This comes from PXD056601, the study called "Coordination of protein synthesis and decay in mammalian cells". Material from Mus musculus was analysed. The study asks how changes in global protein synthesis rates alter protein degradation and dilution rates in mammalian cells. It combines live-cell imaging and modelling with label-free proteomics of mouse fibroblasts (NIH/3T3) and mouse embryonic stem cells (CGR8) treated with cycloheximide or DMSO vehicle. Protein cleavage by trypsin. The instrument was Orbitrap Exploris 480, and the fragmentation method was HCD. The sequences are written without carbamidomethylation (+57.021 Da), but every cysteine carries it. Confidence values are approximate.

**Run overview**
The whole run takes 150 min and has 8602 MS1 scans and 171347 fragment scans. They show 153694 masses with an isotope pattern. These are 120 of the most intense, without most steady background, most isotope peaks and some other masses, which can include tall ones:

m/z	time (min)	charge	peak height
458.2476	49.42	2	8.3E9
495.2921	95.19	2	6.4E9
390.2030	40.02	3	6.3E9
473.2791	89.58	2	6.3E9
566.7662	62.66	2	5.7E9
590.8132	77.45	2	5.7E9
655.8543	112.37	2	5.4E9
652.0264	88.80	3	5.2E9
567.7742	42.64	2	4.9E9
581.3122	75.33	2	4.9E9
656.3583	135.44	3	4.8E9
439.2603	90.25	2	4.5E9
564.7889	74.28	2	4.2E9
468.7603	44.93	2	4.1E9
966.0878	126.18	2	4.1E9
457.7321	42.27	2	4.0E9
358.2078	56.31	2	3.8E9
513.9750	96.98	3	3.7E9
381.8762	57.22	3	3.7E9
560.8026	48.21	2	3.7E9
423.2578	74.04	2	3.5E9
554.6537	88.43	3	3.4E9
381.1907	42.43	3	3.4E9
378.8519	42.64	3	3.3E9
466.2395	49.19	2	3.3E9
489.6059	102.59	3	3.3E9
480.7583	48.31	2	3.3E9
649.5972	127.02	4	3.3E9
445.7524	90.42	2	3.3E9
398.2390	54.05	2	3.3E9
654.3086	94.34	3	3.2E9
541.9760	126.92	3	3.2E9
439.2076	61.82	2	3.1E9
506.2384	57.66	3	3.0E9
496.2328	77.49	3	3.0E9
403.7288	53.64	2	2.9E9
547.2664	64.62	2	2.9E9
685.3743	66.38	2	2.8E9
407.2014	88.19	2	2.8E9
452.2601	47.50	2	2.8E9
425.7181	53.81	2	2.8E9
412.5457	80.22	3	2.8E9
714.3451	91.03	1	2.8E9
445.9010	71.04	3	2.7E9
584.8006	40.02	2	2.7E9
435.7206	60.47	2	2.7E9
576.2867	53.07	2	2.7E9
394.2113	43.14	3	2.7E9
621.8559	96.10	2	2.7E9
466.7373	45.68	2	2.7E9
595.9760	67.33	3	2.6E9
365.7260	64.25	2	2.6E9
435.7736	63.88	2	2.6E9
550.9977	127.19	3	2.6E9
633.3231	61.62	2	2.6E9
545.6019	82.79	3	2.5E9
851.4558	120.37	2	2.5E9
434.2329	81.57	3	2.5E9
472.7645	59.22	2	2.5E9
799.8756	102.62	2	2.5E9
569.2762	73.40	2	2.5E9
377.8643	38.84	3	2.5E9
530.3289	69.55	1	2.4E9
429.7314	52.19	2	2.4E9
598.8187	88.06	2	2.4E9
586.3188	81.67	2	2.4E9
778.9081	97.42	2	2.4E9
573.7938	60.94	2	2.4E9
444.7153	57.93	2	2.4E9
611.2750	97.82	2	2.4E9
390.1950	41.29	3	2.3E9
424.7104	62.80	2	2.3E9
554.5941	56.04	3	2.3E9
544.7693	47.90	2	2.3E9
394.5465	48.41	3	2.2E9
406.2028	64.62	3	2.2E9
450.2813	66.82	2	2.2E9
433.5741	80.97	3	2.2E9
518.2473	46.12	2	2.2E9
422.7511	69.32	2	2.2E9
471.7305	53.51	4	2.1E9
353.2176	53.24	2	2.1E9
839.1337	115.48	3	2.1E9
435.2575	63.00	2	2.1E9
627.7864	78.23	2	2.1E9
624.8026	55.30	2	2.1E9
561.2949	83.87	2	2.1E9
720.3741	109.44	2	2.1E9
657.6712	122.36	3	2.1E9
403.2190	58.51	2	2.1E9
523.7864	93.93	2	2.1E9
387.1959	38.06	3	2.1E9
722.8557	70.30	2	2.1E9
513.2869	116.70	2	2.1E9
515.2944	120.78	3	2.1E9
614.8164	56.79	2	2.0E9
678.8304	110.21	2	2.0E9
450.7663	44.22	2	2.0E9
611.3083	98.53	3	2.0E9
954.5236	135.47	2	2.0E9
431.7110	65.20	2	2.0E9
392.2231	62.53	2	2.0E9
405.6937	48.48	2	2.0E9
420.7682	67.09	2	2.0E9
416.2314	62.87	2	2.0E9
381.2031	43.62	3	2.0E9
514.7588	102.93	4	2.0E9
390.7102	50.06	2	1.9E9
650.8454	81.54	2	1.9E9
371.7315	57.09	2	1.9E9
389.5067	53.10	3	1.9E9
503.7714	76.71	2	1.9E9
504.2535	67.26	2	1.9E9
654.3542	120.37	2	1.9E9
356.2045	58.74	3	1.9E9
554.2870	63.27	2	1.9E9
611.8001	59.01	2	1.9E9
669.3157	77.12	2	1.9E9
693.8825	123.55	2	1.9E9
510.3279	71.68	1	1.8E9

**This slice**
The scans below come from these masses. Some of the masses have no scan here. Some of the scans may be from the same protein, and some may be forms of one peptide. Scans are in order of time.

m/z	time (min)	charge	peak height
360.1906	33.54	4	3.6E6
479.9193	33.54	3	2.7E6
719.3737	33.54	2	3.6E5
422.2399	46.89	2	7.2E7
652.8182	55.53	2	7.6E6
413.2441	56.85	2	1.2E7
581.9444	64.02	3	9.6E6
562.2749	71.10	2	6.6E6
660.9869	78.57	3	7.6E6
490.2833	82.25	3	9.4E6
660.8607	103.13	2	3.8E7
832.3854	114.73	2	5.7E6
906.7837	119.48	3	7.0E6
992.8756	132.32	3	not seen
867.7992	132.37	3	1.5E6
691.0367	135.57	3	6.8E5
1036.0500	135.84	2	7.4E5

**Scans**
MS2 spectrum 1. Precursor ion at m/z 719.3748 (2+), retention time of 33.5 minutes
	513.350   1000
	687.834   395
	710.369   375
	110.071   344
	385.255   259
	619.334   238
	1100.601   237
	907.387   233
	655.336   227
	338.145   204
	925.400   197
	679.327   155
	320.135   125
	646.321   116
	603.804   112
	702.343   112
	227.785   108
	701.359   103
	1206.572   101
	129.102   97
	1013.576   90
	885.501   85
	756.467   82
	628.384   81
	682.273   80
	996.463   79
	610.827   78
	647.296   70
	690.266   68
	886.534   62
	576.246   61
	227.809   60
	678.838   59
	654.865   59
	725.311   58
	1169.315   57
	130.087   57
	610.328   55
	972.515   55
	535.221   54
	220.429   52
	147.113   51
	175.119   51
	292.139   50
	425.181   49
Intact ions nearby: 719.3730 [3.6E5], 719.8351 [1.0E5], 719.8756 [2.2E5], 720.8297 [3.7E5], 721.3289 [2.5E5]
Proposed sequence: EAHSQEKDPLRK, high
Peak labels: 110.071 = imm(H) | 129.102 = y1-H2O | 130.087 = y1-NH3 | 147.113 = y1 | 320.135 = b3-H2O | 338.145 = b3 | 425.181 = b4 | 513.350 = y4 | 535.221 = b5-H2O | 610.328 = y10-H2O^2 | 610.827 = y10-NH3^2 | 619.334 = y10^2 | 628.384 = y5 | 646.321 = b11^2 | 654.865 = y11^2 | 682.273 = b6 | 710.369 = parent-H2O^2 | 756.467 = y6 | 885.501 = y7 | 907.387 = b8-H2O | 925.400 = b8 | 1013.576 = y8 | 1100.601 = y9

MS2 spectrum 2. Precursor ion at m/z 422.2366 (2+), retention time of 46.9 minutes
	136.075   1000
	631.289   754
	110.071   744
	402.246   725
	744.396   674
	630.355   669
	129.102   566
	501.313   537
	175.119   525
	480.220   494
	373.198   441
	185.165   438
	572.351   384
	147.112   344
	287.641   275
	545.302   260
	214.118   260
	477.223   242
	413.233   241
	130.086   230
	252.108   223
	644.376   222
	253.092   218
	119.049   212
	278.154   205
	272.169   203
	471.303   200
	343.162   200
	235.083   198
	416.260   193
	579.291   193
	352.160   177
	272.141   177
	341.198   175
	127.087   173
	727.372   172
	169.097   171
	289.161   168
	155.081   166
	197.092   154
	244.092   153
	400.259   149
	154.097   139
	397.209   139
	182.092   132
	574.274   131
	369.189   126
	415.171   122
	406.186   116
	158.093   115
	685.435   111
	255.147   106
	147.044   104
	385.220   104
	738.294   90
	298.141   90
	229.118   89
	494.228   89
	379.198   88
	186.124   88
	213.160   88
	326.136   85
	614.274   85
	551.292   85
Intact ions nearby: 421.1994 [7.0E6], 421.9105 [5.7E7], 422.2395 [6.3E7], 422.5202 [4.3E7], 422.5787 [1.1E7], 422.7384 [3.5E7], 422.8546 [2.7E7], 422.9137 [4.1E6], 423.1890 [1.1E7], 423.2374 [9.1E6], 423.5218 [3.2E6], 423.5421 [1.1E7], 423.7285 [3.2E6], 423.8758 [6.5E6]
Proposed sequence: VNEVLNR, high
Peak labels: 158.093 = y1-NH3 | 175.119 = y1 | 186.124 = a2 | 197.092 = b2-NH3 | 214.118 = b2 | 289.161 = y2 | 326.136 = b3-NH3 | 343.162 = b3 | 385.220 = y3-NH3 | 402.246 = y3 | 413.233 = parent-H2O^2 | 501.313 = y4 | 630.355 = y5 | 727.372 = y6-NH3 | 744.396 = y6

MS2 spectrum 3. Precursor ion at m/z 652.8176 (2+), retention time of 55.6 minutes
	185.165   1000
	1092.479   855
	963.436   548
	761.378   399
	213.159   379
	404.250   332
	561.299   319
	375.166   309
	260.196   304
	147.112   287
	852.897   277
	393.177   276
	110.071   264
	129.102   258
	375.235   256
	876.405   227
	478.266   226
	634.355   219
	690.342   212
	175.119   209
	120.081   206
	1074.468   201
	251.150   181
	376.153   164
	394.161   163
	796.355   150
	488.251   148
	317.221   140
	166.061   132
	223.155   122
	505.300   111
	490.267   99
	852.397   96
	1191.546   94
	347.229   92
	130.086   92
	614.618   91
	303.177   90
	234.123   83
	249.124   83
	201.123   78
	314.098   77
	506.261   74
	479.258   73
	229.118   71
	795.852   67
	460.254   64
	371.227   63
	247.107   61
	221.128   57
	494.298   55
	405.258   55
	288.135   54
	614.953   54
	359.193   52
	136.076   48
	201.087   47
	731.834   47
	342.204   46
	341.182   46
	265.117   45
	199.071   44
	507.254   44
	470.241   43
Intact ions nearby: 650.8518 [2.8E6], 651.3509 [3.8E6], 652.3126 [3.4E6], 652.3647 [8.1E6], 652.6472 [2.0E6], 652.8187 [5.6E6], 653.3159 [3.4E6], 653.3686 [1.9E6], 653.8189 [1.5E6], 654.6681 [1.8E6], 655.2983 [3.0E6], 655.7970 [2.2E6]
Proposed sequence: LVESDAEADTVR, high
Peak labels: 175.119 = y1 | 185.165 = a2 | 201.087 = internal-AE | 201.123 = internal-TV | 213.159 = b2 | 229.118 = internal-VE | 342.204 = b3 | 375.235 = y3 | 561.299 = y5 | 690.342 = y6 | 761.378 = y7 | 876.405 = y8 | 963.436 = y9 | 1074.468 = y10-H2O | 1092.479 = y10 | 1191.546 = y11

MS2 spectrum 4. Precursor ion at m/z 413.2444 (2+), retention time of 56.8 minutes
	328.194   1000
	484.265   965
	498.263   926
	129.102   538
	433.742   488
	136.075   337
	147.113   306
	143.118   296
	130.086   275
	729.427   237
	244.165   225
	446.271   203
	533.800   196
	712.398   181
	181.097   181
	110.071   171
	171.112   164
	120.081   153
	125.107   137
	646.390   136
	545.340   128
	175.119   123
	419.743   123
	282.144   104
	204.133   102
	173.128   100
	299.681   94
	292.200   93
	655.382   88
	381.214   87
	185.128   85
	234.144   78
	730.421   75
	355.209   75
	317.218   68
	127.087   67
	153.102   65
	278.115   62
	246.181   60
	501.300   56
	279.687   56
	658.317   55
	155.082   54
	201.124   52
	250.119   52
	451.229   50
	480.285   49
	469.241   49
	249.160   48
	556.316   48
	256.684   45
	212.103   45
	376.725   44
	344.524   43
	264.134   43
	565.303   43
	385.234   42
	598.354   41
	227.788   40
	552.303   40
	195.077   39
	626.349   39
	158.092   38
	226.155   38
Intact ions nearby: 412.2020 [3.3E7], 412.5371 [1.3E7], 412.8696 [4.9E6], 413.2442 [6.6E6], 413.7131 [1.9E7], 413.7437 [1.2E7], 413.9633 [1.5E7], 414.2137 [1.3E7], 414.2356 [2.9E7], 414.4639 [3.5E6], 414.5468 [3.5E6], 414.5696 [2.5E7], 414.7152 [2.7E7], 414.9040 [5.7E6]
Proposed sequence: LGGPGSLPK, high
Peak labels: 129.102 = y1-H2O | 130.086 = y1-NH3 | 143.118 = a2 | 147.113 = y1 | 153.102 = b2-H2O | 171.112 = b2 | 212.103 = internal-GGP | 226.155 = y2-H2O | 244.165 = y2 | 299.681 = y6^2 | 328.194 = y7^2 | 451.229 = b6-H2O | 469.241 = b6 | 501.300 = y5 | 598.354 = y6 | 655.382 = y7 | 712.398 = y8

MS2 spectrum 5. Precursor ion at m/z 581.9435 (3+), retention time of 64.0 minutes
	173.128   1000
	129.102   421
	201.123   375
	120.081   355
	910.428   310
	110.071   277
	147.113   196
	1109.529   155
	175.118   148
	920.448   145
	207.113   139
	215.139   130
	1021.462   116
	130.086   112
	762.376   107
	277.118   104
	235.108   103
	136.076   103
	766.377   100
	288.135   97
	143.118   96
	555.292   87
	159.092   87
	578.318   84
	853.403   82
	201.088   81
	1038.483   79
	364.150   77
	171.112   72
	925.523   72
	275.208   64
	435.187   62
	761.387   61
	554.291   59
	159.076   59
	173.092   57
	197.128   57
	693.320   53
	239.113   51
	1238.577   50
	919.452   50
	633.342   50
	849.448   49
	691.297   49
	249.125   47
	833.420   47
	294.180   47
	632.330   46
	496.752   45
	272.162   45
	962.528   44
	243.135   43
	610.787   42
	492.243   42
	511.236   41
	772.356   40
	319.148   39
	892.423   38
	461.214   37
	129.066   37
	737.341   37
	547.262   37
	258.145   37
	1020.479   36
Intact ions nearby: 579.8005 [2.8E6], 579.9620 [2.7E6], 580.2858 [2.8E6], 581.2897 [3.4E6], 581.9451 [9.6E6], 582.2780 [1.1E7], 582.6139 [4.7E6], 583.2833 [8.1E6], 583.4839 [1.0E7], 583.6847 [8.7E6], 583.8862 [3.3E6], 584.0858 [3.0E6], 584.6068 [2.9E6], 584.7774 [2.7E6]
Proposed sequence: SLASFEAQGSGMSSEKK, high
Peak labels: 120.081 = imm(F) | 129.102 = y1-H2O | 130.086 = y1-NH3 | 147.113 = y1 | 159.076 = internal-AS | 173.092 = internal-EA-CO | 173.128 = a2 | 201.088 = internal-EA | 201.123 = b2 | 207.113 = internal-SF-CO | 235.108 = internal-SF | 249.125 = internal-FE-CO | 258.145 = internal-EK | 272.162 = b3 | 275.208 = y2 | 277.118 = internal-FE | 364.150 = internal-SFE | 435.187 = internal-ASFE | 511.236 = y10-NH3^2 | 578.318 = y5 | 610.787 = y12-H2O^2 | 693.320 = y13^2 | 766.377 = y7 | 772.356 = y15^2 | 853.403 = y8 | 892.423 = y9-H2O | 910.428 = y9 | 1020.479 = y10-H2O | 1021.462 = y10-NH3 | 1038.483 = y10 | 1109.529 = y11 | 1238.577 = y12

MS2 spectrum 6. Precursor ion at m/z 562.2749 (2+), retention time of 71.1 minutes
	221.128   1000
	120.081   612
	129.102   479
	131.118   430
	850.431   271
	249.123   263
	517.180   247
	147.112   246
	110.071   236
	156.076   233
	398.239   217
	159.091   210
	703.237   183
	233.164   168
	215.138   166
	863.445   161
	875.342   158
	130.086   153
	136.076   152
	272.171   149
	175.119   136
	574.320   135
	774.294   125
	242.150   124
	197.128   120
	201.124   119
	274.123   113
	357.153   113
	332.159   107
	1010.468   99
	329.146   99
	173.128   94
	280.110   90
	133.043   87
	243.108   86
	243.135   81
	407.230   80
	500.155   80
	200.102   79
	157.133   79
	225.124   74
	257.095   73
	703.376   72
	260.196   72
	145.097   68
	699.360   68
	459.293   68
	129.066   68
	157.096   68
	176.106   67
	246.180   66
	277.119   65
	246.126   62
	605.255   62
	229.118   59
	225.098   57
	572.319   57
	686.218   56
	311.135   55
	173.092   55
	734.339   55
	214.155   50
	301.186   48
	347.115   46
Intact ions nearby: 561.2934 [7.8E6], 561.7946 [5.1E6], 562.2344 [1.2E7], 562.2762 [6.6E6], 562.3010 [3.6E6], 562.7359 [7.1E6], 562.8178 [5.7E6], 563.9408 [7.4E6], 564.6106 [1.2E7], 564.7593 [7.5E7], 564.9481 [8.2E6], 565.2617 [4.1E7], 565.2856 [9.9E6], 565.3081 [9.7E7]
Proposed sequence: LCFEAQEVK, high
Peak labels: 120.081 = imm(F) | 129.102 = y1-H2O | 130.086 = y1-NH3 | 133.043 = imm(C(cam)) | 147.112 = y1 | 243.135 = y4-H2O^2 | 246.126 = a2 | 246.180 = y2 | 274.123 = b2 | 574.320 = y5 | 850.431 = y7 | 1010.468 = y8

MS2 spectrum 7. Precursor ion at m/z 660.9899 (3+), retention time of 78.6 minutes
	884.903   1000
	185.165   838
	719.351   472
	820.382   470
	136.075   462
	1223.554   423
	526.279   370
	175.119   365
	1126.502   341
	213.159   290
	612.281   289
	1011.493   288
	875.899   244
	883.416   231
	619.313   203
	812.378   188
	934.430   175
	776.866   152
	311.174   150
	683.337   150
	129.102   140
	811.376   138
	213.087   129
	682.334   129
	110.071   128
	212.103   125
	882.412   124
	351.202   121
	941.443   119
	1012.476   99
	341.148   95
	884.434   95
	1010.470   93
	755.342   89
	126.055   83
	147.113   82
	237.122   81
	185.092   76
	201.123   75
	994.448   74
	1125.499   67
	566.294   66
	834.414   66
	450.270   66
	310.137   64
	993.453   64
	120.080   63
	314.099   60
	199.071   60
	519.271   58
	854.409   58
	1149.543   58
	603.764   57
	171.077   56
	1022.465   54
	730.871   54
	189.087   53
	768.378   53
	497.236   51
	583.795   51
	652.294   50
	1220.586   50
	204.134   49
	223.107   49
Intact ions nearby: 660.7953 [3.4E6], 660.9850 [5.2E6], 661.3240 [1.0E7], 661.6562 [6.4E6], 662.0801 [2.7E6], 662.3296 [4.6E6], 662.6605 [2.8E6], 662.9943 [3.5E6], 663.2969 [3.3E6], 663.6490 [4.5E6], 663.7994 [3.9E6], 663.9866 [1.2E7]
Proposed sequence: LVESDAEADTVREVYER, high
Peak labels: 136.075 = imm(Y) | 175.119 = y1 | 185.165 = a2 | 201.123 = internal-TV | 213.159 = b2 | 526.279 = y8^2 | 566.294 = y4 | 583.795 = y9^2 | 619.313 = y10^2 | 719.351 = y12^2 | 776.866 = y13^2 | 811.376 = y14-H2O^2 | 820.382 = y14^2 | 834.414 = y6-NH3 | 875.899 = y15-H2O^2 | 884.903 = y15^2 | 934.430 = y16^2 | 1149.543 = y9-NH3 | 1220.586 = y10-NH3

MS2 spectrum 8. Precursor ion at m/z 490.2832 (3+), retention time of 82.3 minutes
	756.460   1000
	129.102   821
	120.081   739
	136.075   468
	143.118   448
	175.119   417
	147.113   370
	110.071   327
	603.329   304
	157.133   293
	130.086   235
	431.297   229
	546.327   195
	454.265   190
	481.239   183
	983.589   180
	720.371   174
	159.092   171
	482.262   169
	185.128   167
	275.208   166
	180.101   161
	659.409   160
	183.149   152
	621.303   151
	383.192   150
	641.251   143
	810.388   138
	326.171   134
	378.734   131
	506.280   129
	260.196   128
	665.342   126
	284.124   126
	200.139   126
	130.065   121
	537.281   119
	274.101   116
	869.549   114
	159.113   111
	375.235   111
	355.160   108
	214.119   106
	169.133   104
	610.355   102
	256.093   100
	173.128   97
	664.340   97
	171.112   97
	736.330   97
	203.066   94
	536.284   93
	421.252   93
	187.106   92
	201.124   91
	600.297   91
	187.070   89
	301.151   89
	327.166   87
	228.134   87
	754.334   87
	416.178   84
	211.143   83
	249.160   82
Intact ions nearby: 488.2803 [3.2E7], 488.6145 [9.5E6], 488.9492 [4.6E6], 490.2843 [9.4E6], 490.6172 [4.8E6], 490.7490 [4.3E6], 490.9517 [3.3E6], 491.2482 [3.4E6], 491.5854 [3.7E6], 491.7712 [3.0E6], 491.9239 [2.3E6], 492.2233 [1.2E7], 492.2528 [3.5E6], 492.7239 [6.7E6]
Proposed sequence: IADSVNLPLDGVKK, high
Peak labels: 129.102 = y1-H2O | 130.086 = y1-NH3 | 147.113 = y1 | 157.133 = a2 | 185.128 = b2 | 256.093 = internal-ADS-H2O | 274.101 = internal-ADS | 275.208 = y2 | 301.151 = internal-SVN | 326.171 = internal-PLD | 378.734 = y7^2 | 383.192 = internal-PLDG | 416.178 = internal-DSVN | 431.297 = y4 | 482.262 = internal-PLDGV | 546.327 = y5 | 600.297 = b6 | 610.355 = internal-PLDGVK | 659.409 = y6 | 756.460 = y7 | 869.549 = y8 | 983.589 = y9

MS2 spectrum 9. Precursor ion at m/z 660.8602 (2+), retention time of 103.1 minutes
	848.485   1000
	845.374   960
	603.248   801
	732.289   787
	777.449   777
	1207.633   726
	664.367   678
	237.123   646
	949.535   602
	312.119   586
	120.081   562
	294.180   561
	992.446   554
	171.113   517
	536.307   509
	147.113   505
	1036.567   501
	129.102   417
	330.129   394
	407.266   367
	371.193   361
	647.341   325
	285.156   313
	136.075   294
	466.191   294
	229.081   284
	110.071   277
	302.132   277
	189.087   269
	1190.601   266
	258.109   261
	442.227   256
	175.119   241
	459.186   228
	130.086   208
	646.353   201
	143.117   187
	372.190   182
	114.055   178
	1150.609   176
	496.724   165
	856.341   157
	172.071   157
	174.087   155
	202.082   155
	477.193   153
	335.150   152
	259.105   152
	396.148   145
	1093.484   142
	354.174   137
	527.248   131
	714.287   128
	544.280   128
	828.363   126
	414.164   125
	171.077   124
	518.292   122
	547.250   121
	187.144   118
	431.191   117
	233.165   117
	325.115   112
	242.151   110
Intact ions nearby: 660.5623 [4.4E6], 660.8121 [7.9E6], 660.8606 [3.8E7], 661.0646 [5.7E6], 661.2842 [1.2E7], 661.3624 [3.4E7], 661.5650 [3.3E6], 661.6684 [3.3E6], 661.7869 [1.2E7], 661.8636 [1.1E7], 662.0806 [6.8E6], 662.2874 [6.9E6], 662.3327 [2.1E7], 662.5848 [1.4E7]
Proposed sequence: ISKQEAQELFK, fairly high
Peak labels: 120.081 = imm(F) | 129.102 = y1-H2O | 130.086 = y1-NH3 | 147.113 = y1 | 294.180 = y2 | 371.193 = internal-QEL | 407.266 = y3 | 442.227 = internal-AQEL | 518.292 = y4-H2O | 536.307 = y4 | 646.353 = y5-H2O | 647.341 = y5-NH3 | 664.367 = y5 | 1190.601 = y10-NH3 | 1207.633 = y10

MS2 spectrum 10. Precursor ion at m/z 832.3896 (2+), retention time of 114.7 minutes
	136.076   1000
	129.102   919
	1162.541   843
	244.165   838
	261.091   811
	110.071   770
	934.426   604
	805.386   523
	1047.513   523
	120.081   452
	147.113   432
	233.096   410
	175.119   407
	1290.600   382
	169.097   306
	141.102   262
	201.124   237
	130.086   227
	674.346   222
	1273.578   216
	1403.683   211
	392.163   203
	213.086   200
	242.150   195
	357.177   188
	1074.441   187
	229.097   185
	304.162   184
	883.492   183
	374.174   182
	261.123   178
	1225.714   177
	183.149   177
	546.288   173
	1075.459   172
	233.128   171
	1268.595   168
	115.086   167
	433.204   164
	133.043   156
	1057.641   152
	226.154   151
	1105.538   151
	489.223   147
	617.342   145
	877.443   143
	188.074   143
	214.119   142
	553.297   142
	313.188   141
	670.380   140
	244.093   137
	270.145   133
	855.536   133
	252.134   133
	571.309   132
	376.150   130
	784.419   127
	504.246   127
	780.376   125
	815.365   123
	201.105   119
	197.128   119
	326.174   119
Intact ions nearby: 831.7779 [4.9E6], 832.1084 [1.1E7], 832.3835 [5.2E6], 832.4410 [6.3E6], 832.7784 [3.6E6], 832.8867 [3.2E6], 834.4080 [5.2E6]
Proposed sequence: MELQDLEMQLEER, high
Peak labels: 175.119 = y1 | 233.096 = a2 | 261.091 = b2 | 304.162 = y2 | 357.177 = internal-LQD | 374.174 = b3 | 433.204 = y3 | 546.288 = y4 | 674.346 = y5 | 805.386 = y6 | 934.426 = y7 | 1047.513 = y8 | 1162.541 = y9 | 1273.578 = y10-NH3 | 1290.600 = y10 | 1403.683 = y11
Probable co-eluting peptide: LPDYKPYPMYPATTSLVNVVPK (3+, m/z 831.77): 147.113 = y1 | 244.165 = y2 | 877.443 = b7 | 1105.538 = b9 | 1225.714 = y12 | 1268.595 = b10

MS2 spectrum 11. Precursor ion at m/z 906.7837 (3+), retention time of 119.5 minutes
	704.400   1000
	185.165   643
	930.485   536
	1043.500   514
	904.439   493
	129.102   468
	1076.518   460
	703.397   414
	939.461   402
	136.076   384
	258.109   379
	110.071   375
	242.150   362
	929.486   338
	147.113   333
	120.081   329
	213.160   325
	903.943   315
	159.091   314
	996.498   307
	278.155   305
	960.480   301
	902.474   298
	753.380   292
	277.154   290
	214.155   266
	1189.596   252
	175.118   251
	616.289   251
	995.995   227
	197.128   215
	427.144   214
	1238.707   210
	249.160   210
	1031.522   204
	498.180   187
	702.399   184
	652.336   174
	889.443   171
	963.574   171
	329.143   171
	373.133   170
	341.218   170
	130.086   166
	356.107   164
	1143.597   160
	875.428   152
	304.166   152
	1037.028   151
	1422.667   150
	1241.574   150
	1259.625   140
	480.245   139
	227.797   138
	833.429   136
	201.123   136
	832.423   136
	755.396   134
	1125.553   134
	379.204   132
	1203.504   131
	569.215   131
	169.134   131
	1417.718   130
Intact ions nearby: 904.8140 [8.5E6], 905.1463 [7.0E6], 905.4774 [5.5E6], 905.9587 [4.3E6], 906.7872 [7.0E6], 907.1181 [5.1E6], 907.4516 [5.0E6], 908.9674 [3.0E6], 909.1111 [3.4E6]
Proposed sequence: no peptide assigned

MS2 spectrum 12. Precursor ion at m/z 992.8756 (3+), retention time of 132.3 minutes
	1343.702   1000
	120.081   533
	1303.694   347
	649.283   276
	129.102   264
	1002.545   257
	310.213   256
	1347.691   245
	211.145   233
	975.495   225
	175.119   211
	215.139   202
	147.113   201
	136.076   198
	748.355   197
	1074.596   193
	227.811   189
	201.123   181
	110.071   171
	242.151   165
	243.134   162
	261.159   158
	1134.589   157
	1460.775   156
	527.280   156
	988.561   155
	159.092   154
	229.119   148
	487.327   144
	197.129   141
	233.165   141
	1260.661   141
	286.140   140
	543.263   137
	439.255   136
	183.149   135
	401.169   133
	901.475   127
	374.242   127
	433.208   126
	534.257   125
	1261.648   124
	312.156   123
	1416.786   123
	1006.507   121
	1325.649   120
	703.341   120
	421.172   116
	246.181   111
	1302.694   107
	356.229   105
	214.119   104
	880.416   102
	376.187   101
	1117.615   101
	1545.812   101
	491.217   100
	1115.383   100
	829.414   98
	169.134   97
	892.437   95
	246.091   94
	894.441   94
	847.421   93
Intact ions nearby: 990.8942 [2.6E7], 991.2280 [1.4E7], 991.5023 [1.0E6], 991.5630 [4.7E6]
Proposed sequence: IFLDLQAEGFPVIETSTLTEEGVIQVK, fairly high
Peak labels: 120.081 = imm(F) | 129.102 = y1-H2O | 147.113 = y1 | 233.165 = a2 | 246.181 = y2 | 261.159 = b2 | 286.140 = internal-EGV | 310.213 = internal-PVI | 356.229 = b3-H2O | 374.242 = b3 | 376.187 = internal-FLD | 439.255 = internal-PVIE | 487.327 = y4 | 1002.545 = y9 | 1134.589 = b10 | 1303.694 = y12

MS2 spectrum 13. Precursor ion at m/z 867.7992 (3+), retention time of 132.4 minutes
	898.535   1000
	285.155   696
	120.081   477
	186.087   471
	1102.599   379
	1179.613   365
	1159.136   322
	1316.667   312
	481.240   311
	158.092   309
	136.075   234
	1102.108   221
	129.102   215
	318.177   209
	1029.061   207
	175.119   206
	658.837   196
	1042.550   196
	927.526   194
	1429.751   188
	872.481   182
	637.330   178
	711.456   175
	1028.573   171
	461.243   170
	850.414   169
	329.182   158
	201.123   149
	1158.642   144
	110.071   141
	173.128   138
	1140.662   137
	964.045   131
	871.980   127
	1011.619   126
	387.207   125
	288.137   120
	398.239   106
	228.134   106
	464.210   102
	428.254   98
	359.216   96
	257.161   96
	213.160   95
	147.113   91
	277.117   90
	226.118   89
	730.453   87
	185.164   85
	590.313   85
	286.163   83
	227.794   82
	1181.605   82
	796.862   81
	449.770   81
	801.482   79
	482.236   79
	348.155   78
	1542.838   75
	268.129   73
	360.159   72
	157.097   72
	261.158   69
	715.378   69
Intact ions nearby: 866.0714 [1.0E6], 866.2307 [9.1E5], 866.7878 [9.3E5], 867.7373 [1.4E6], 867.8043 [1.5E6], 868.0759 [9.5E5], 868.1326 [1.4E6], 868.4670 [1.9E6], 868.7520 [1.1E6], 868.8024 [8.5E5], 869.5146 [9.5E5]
Proposed sequence: SLQVLNLSGNCFQELPASLLELR, fairly high
Peak labels: 120.081 = imm(F) | 158.092 = y1-NH3 | 173.128 = a2 | 175.119 = y1 | 201.123 = b2 | 329.182 = b3 | 428.254 = b4 | 449.770 = y8^2 | 801.482 = y7 | 898.535 = y8 | 1011.619 = y9 | 1140.662 = y10
Probable co-eluting peptide: NAVLFEAISLIIHHDSEPNLLVR (3+, m/z 867.48): 186.087 = b2 | 285.155 = b3 | 398.239 = b4 | 927.526 = y8 | 1042.550 = y9 | 1179.613 = y10 | 1316.667 = y11 | 1429.751 = y12 | 1542.838 = y13

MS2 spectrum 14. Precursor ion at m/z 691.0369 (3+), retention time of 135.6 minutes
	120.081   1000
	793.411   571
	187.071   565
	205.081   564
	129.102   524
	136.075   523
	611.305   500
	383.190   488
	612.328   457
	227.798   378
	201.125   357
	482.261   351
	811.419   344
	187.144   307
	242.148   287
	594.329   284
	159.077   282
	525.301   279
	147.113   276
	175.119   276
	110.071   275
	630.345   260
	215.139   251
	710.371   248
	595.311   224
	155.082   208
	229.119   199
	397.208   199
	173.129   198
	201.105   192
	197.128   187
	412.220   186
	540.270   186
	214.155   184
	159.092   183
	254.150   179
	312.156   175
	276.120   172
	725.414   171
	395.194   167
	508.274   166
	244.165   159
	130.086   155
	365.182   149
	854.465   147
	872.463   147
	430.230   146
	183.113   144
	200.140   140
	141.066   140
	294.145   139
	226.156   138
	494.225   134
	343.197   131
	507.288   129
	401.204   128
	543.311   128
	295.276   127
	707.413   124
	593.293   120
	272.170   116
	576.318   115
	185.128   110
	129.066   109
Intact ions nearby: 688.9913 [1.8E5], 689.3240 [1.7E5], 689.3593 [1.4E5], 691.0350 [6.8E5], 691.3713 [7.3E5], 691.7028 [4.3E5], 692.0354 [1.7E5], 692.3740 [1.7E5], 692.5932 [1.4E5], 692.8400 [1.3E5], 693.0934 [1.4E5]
Proposed sequence: QITSISIEPGVEVEVTIADA, fairly high
Peak labels: 187.071 = y2-H2O | 205.081 = y2 | 214.155 = a2 | 242.148 = b2 | 254.150 = internal-PGV | 276.120 = y3 | 343.197 = b3 | 383.190 = internal-EPGV | 397.208 = internal-IEPG | 401.204 = internal-TIAD | 412.220 = b4-H2O | 430.230 = b4 | 482.261 = internal-PGVEV | 525.301 = b5-H2O | 543.311 = b5 | 611.305 = internal-PGVEVE | 612.328 = b6-H2O | 630.345 = b6 | 725.414 = b7-H2O | 854.465 = b8-H2O | 872.463 = b8

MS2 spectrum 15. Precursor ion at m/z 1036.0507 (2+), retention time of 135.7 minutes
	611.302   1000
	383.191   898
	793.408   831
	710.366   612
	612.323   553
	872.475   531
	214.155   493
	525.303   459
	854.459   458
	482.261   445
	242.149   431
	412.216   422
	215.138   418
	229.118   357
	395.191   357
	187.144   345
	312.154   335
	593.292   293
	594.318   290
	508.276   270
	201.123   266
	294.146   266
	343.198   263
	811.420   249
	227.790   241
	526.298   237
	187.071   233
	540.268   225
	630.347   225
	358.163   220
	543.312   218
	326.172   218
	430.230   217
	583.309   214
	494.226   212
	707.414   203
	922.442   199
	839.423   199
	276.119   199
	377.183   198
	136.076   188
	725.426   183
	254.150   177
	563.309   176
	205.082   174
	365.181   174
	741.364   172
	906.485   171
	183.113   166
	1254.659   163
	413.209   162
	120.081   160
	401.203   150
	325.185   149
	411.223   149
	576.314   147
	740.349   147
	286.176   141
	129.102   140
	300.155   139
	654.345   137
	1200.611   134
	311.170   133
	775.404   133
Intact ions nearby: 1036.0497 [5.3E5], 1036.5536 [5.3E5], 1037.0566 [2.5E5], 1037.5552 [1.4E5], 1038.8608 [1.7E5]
The same neutral mass as scan 14, at another charge and at about the same time. Shared peaks include that scan's b2, b3, b4, b5, b6, b8, y2 and y3.
Proposed sequence: QITSISIEPGVEVEVTIADA, fairly high
Peak labels: 187.071 = y2-H2O | 205.082 = y2 | 214.155 = a2 | 242.149 = b2 | 254.150 = internal-PGV | 276.119 = y3 | 286.176 = internal-TIA | 300.155 = internal-IAD | 325.185 = b3-H2O | 326.172 = b3-NH3 | 343.198 = b3 | 358.163 = internal-EVE | 383.191 = internal-EPGV | 401.203 = internal-TIAD | 412.216 = b4-H2O | 430.230 = b4 | 482.261 = internal-PGVEV | 525.303 = b5-H2O | 543.312 = b5 | 611.302 = internal-PGVEVE | 630.347 = b6 | 725.426 = b7-H2O | 854.459 = b8-H2O | 872.475 = b8 | 1254.659 = b12

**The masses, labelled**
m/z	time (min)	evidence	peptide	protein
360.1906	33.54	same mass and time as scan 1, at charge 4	EAHSQEKDPLRK	Itprid2
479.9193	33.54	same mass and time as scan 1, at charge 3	EAHSQEKDPLRK	Itprid2
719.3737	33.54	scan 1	EAHSQEKDPLRK	Itprid2
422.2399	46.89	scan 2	VNEVLNR	Gtpbp4
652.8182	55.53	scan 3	LVESDAEADTVR	Crnkl1
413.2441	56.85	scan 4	LGGPGSLPK	Lrrc58
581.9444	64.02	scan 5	SLASFEAQGSGMSSEKK	Itprid2
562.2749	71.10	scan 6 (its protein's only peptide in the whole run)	LCFEAQEVK	Nsd2 (rests on one peptide)
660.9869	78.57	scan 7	LVESDAEADTVREVYER	Crnkl1
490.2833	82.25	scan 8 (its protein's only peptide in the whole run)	IADSVNLPLDGVKK	Zeb1 (rests on one peptide)
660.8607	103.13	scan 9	ISKQEAQELFK	Crnkl1
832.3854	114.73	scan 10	MELQDLEMQLEER	Itprid2
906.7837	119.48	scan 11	unassigned	-
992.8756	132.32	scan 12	IFLDLQAEGFPVIETSTLTEEGVIQVK	Gtpbp4
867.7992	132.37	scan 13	SLQVLNLSGNCFQELPASLLELR	Lrrc58
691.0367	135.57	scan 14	QITSISIEPGVEVEVTIADA	Rps20
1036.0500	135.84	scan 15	QITSISIEPGVEVEVTIADA	Rps20

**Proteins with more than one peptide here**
- Scans 1, 5 and 10: 3 peptides of Protein ITPRID2 (Itprid2, Q922B9). These scans cover residues 397-408, 664-680 and 1009-1021 of its 1252 residues.
- Scans 2 and 12: 2 peptides of GTP-binding protein 4 (Gtpbp4, Q99ME9). These scans cover residues 306-332 and 353-359 of its 634 residues.
- Scans 3, 7 and 9: 3 peptides of Crooked neck-like protein 1 (Crnkl1, P63154). These scans cover residues 282-292 and 339-355 of its 690 residues.
- Scans 4 and 13: 2 peptides of Leucine-rich repeat-containing protein 58 (Lrrc58, Q3UGP9). These scans cover residues 98-106 and 116-138 of its 366 residues.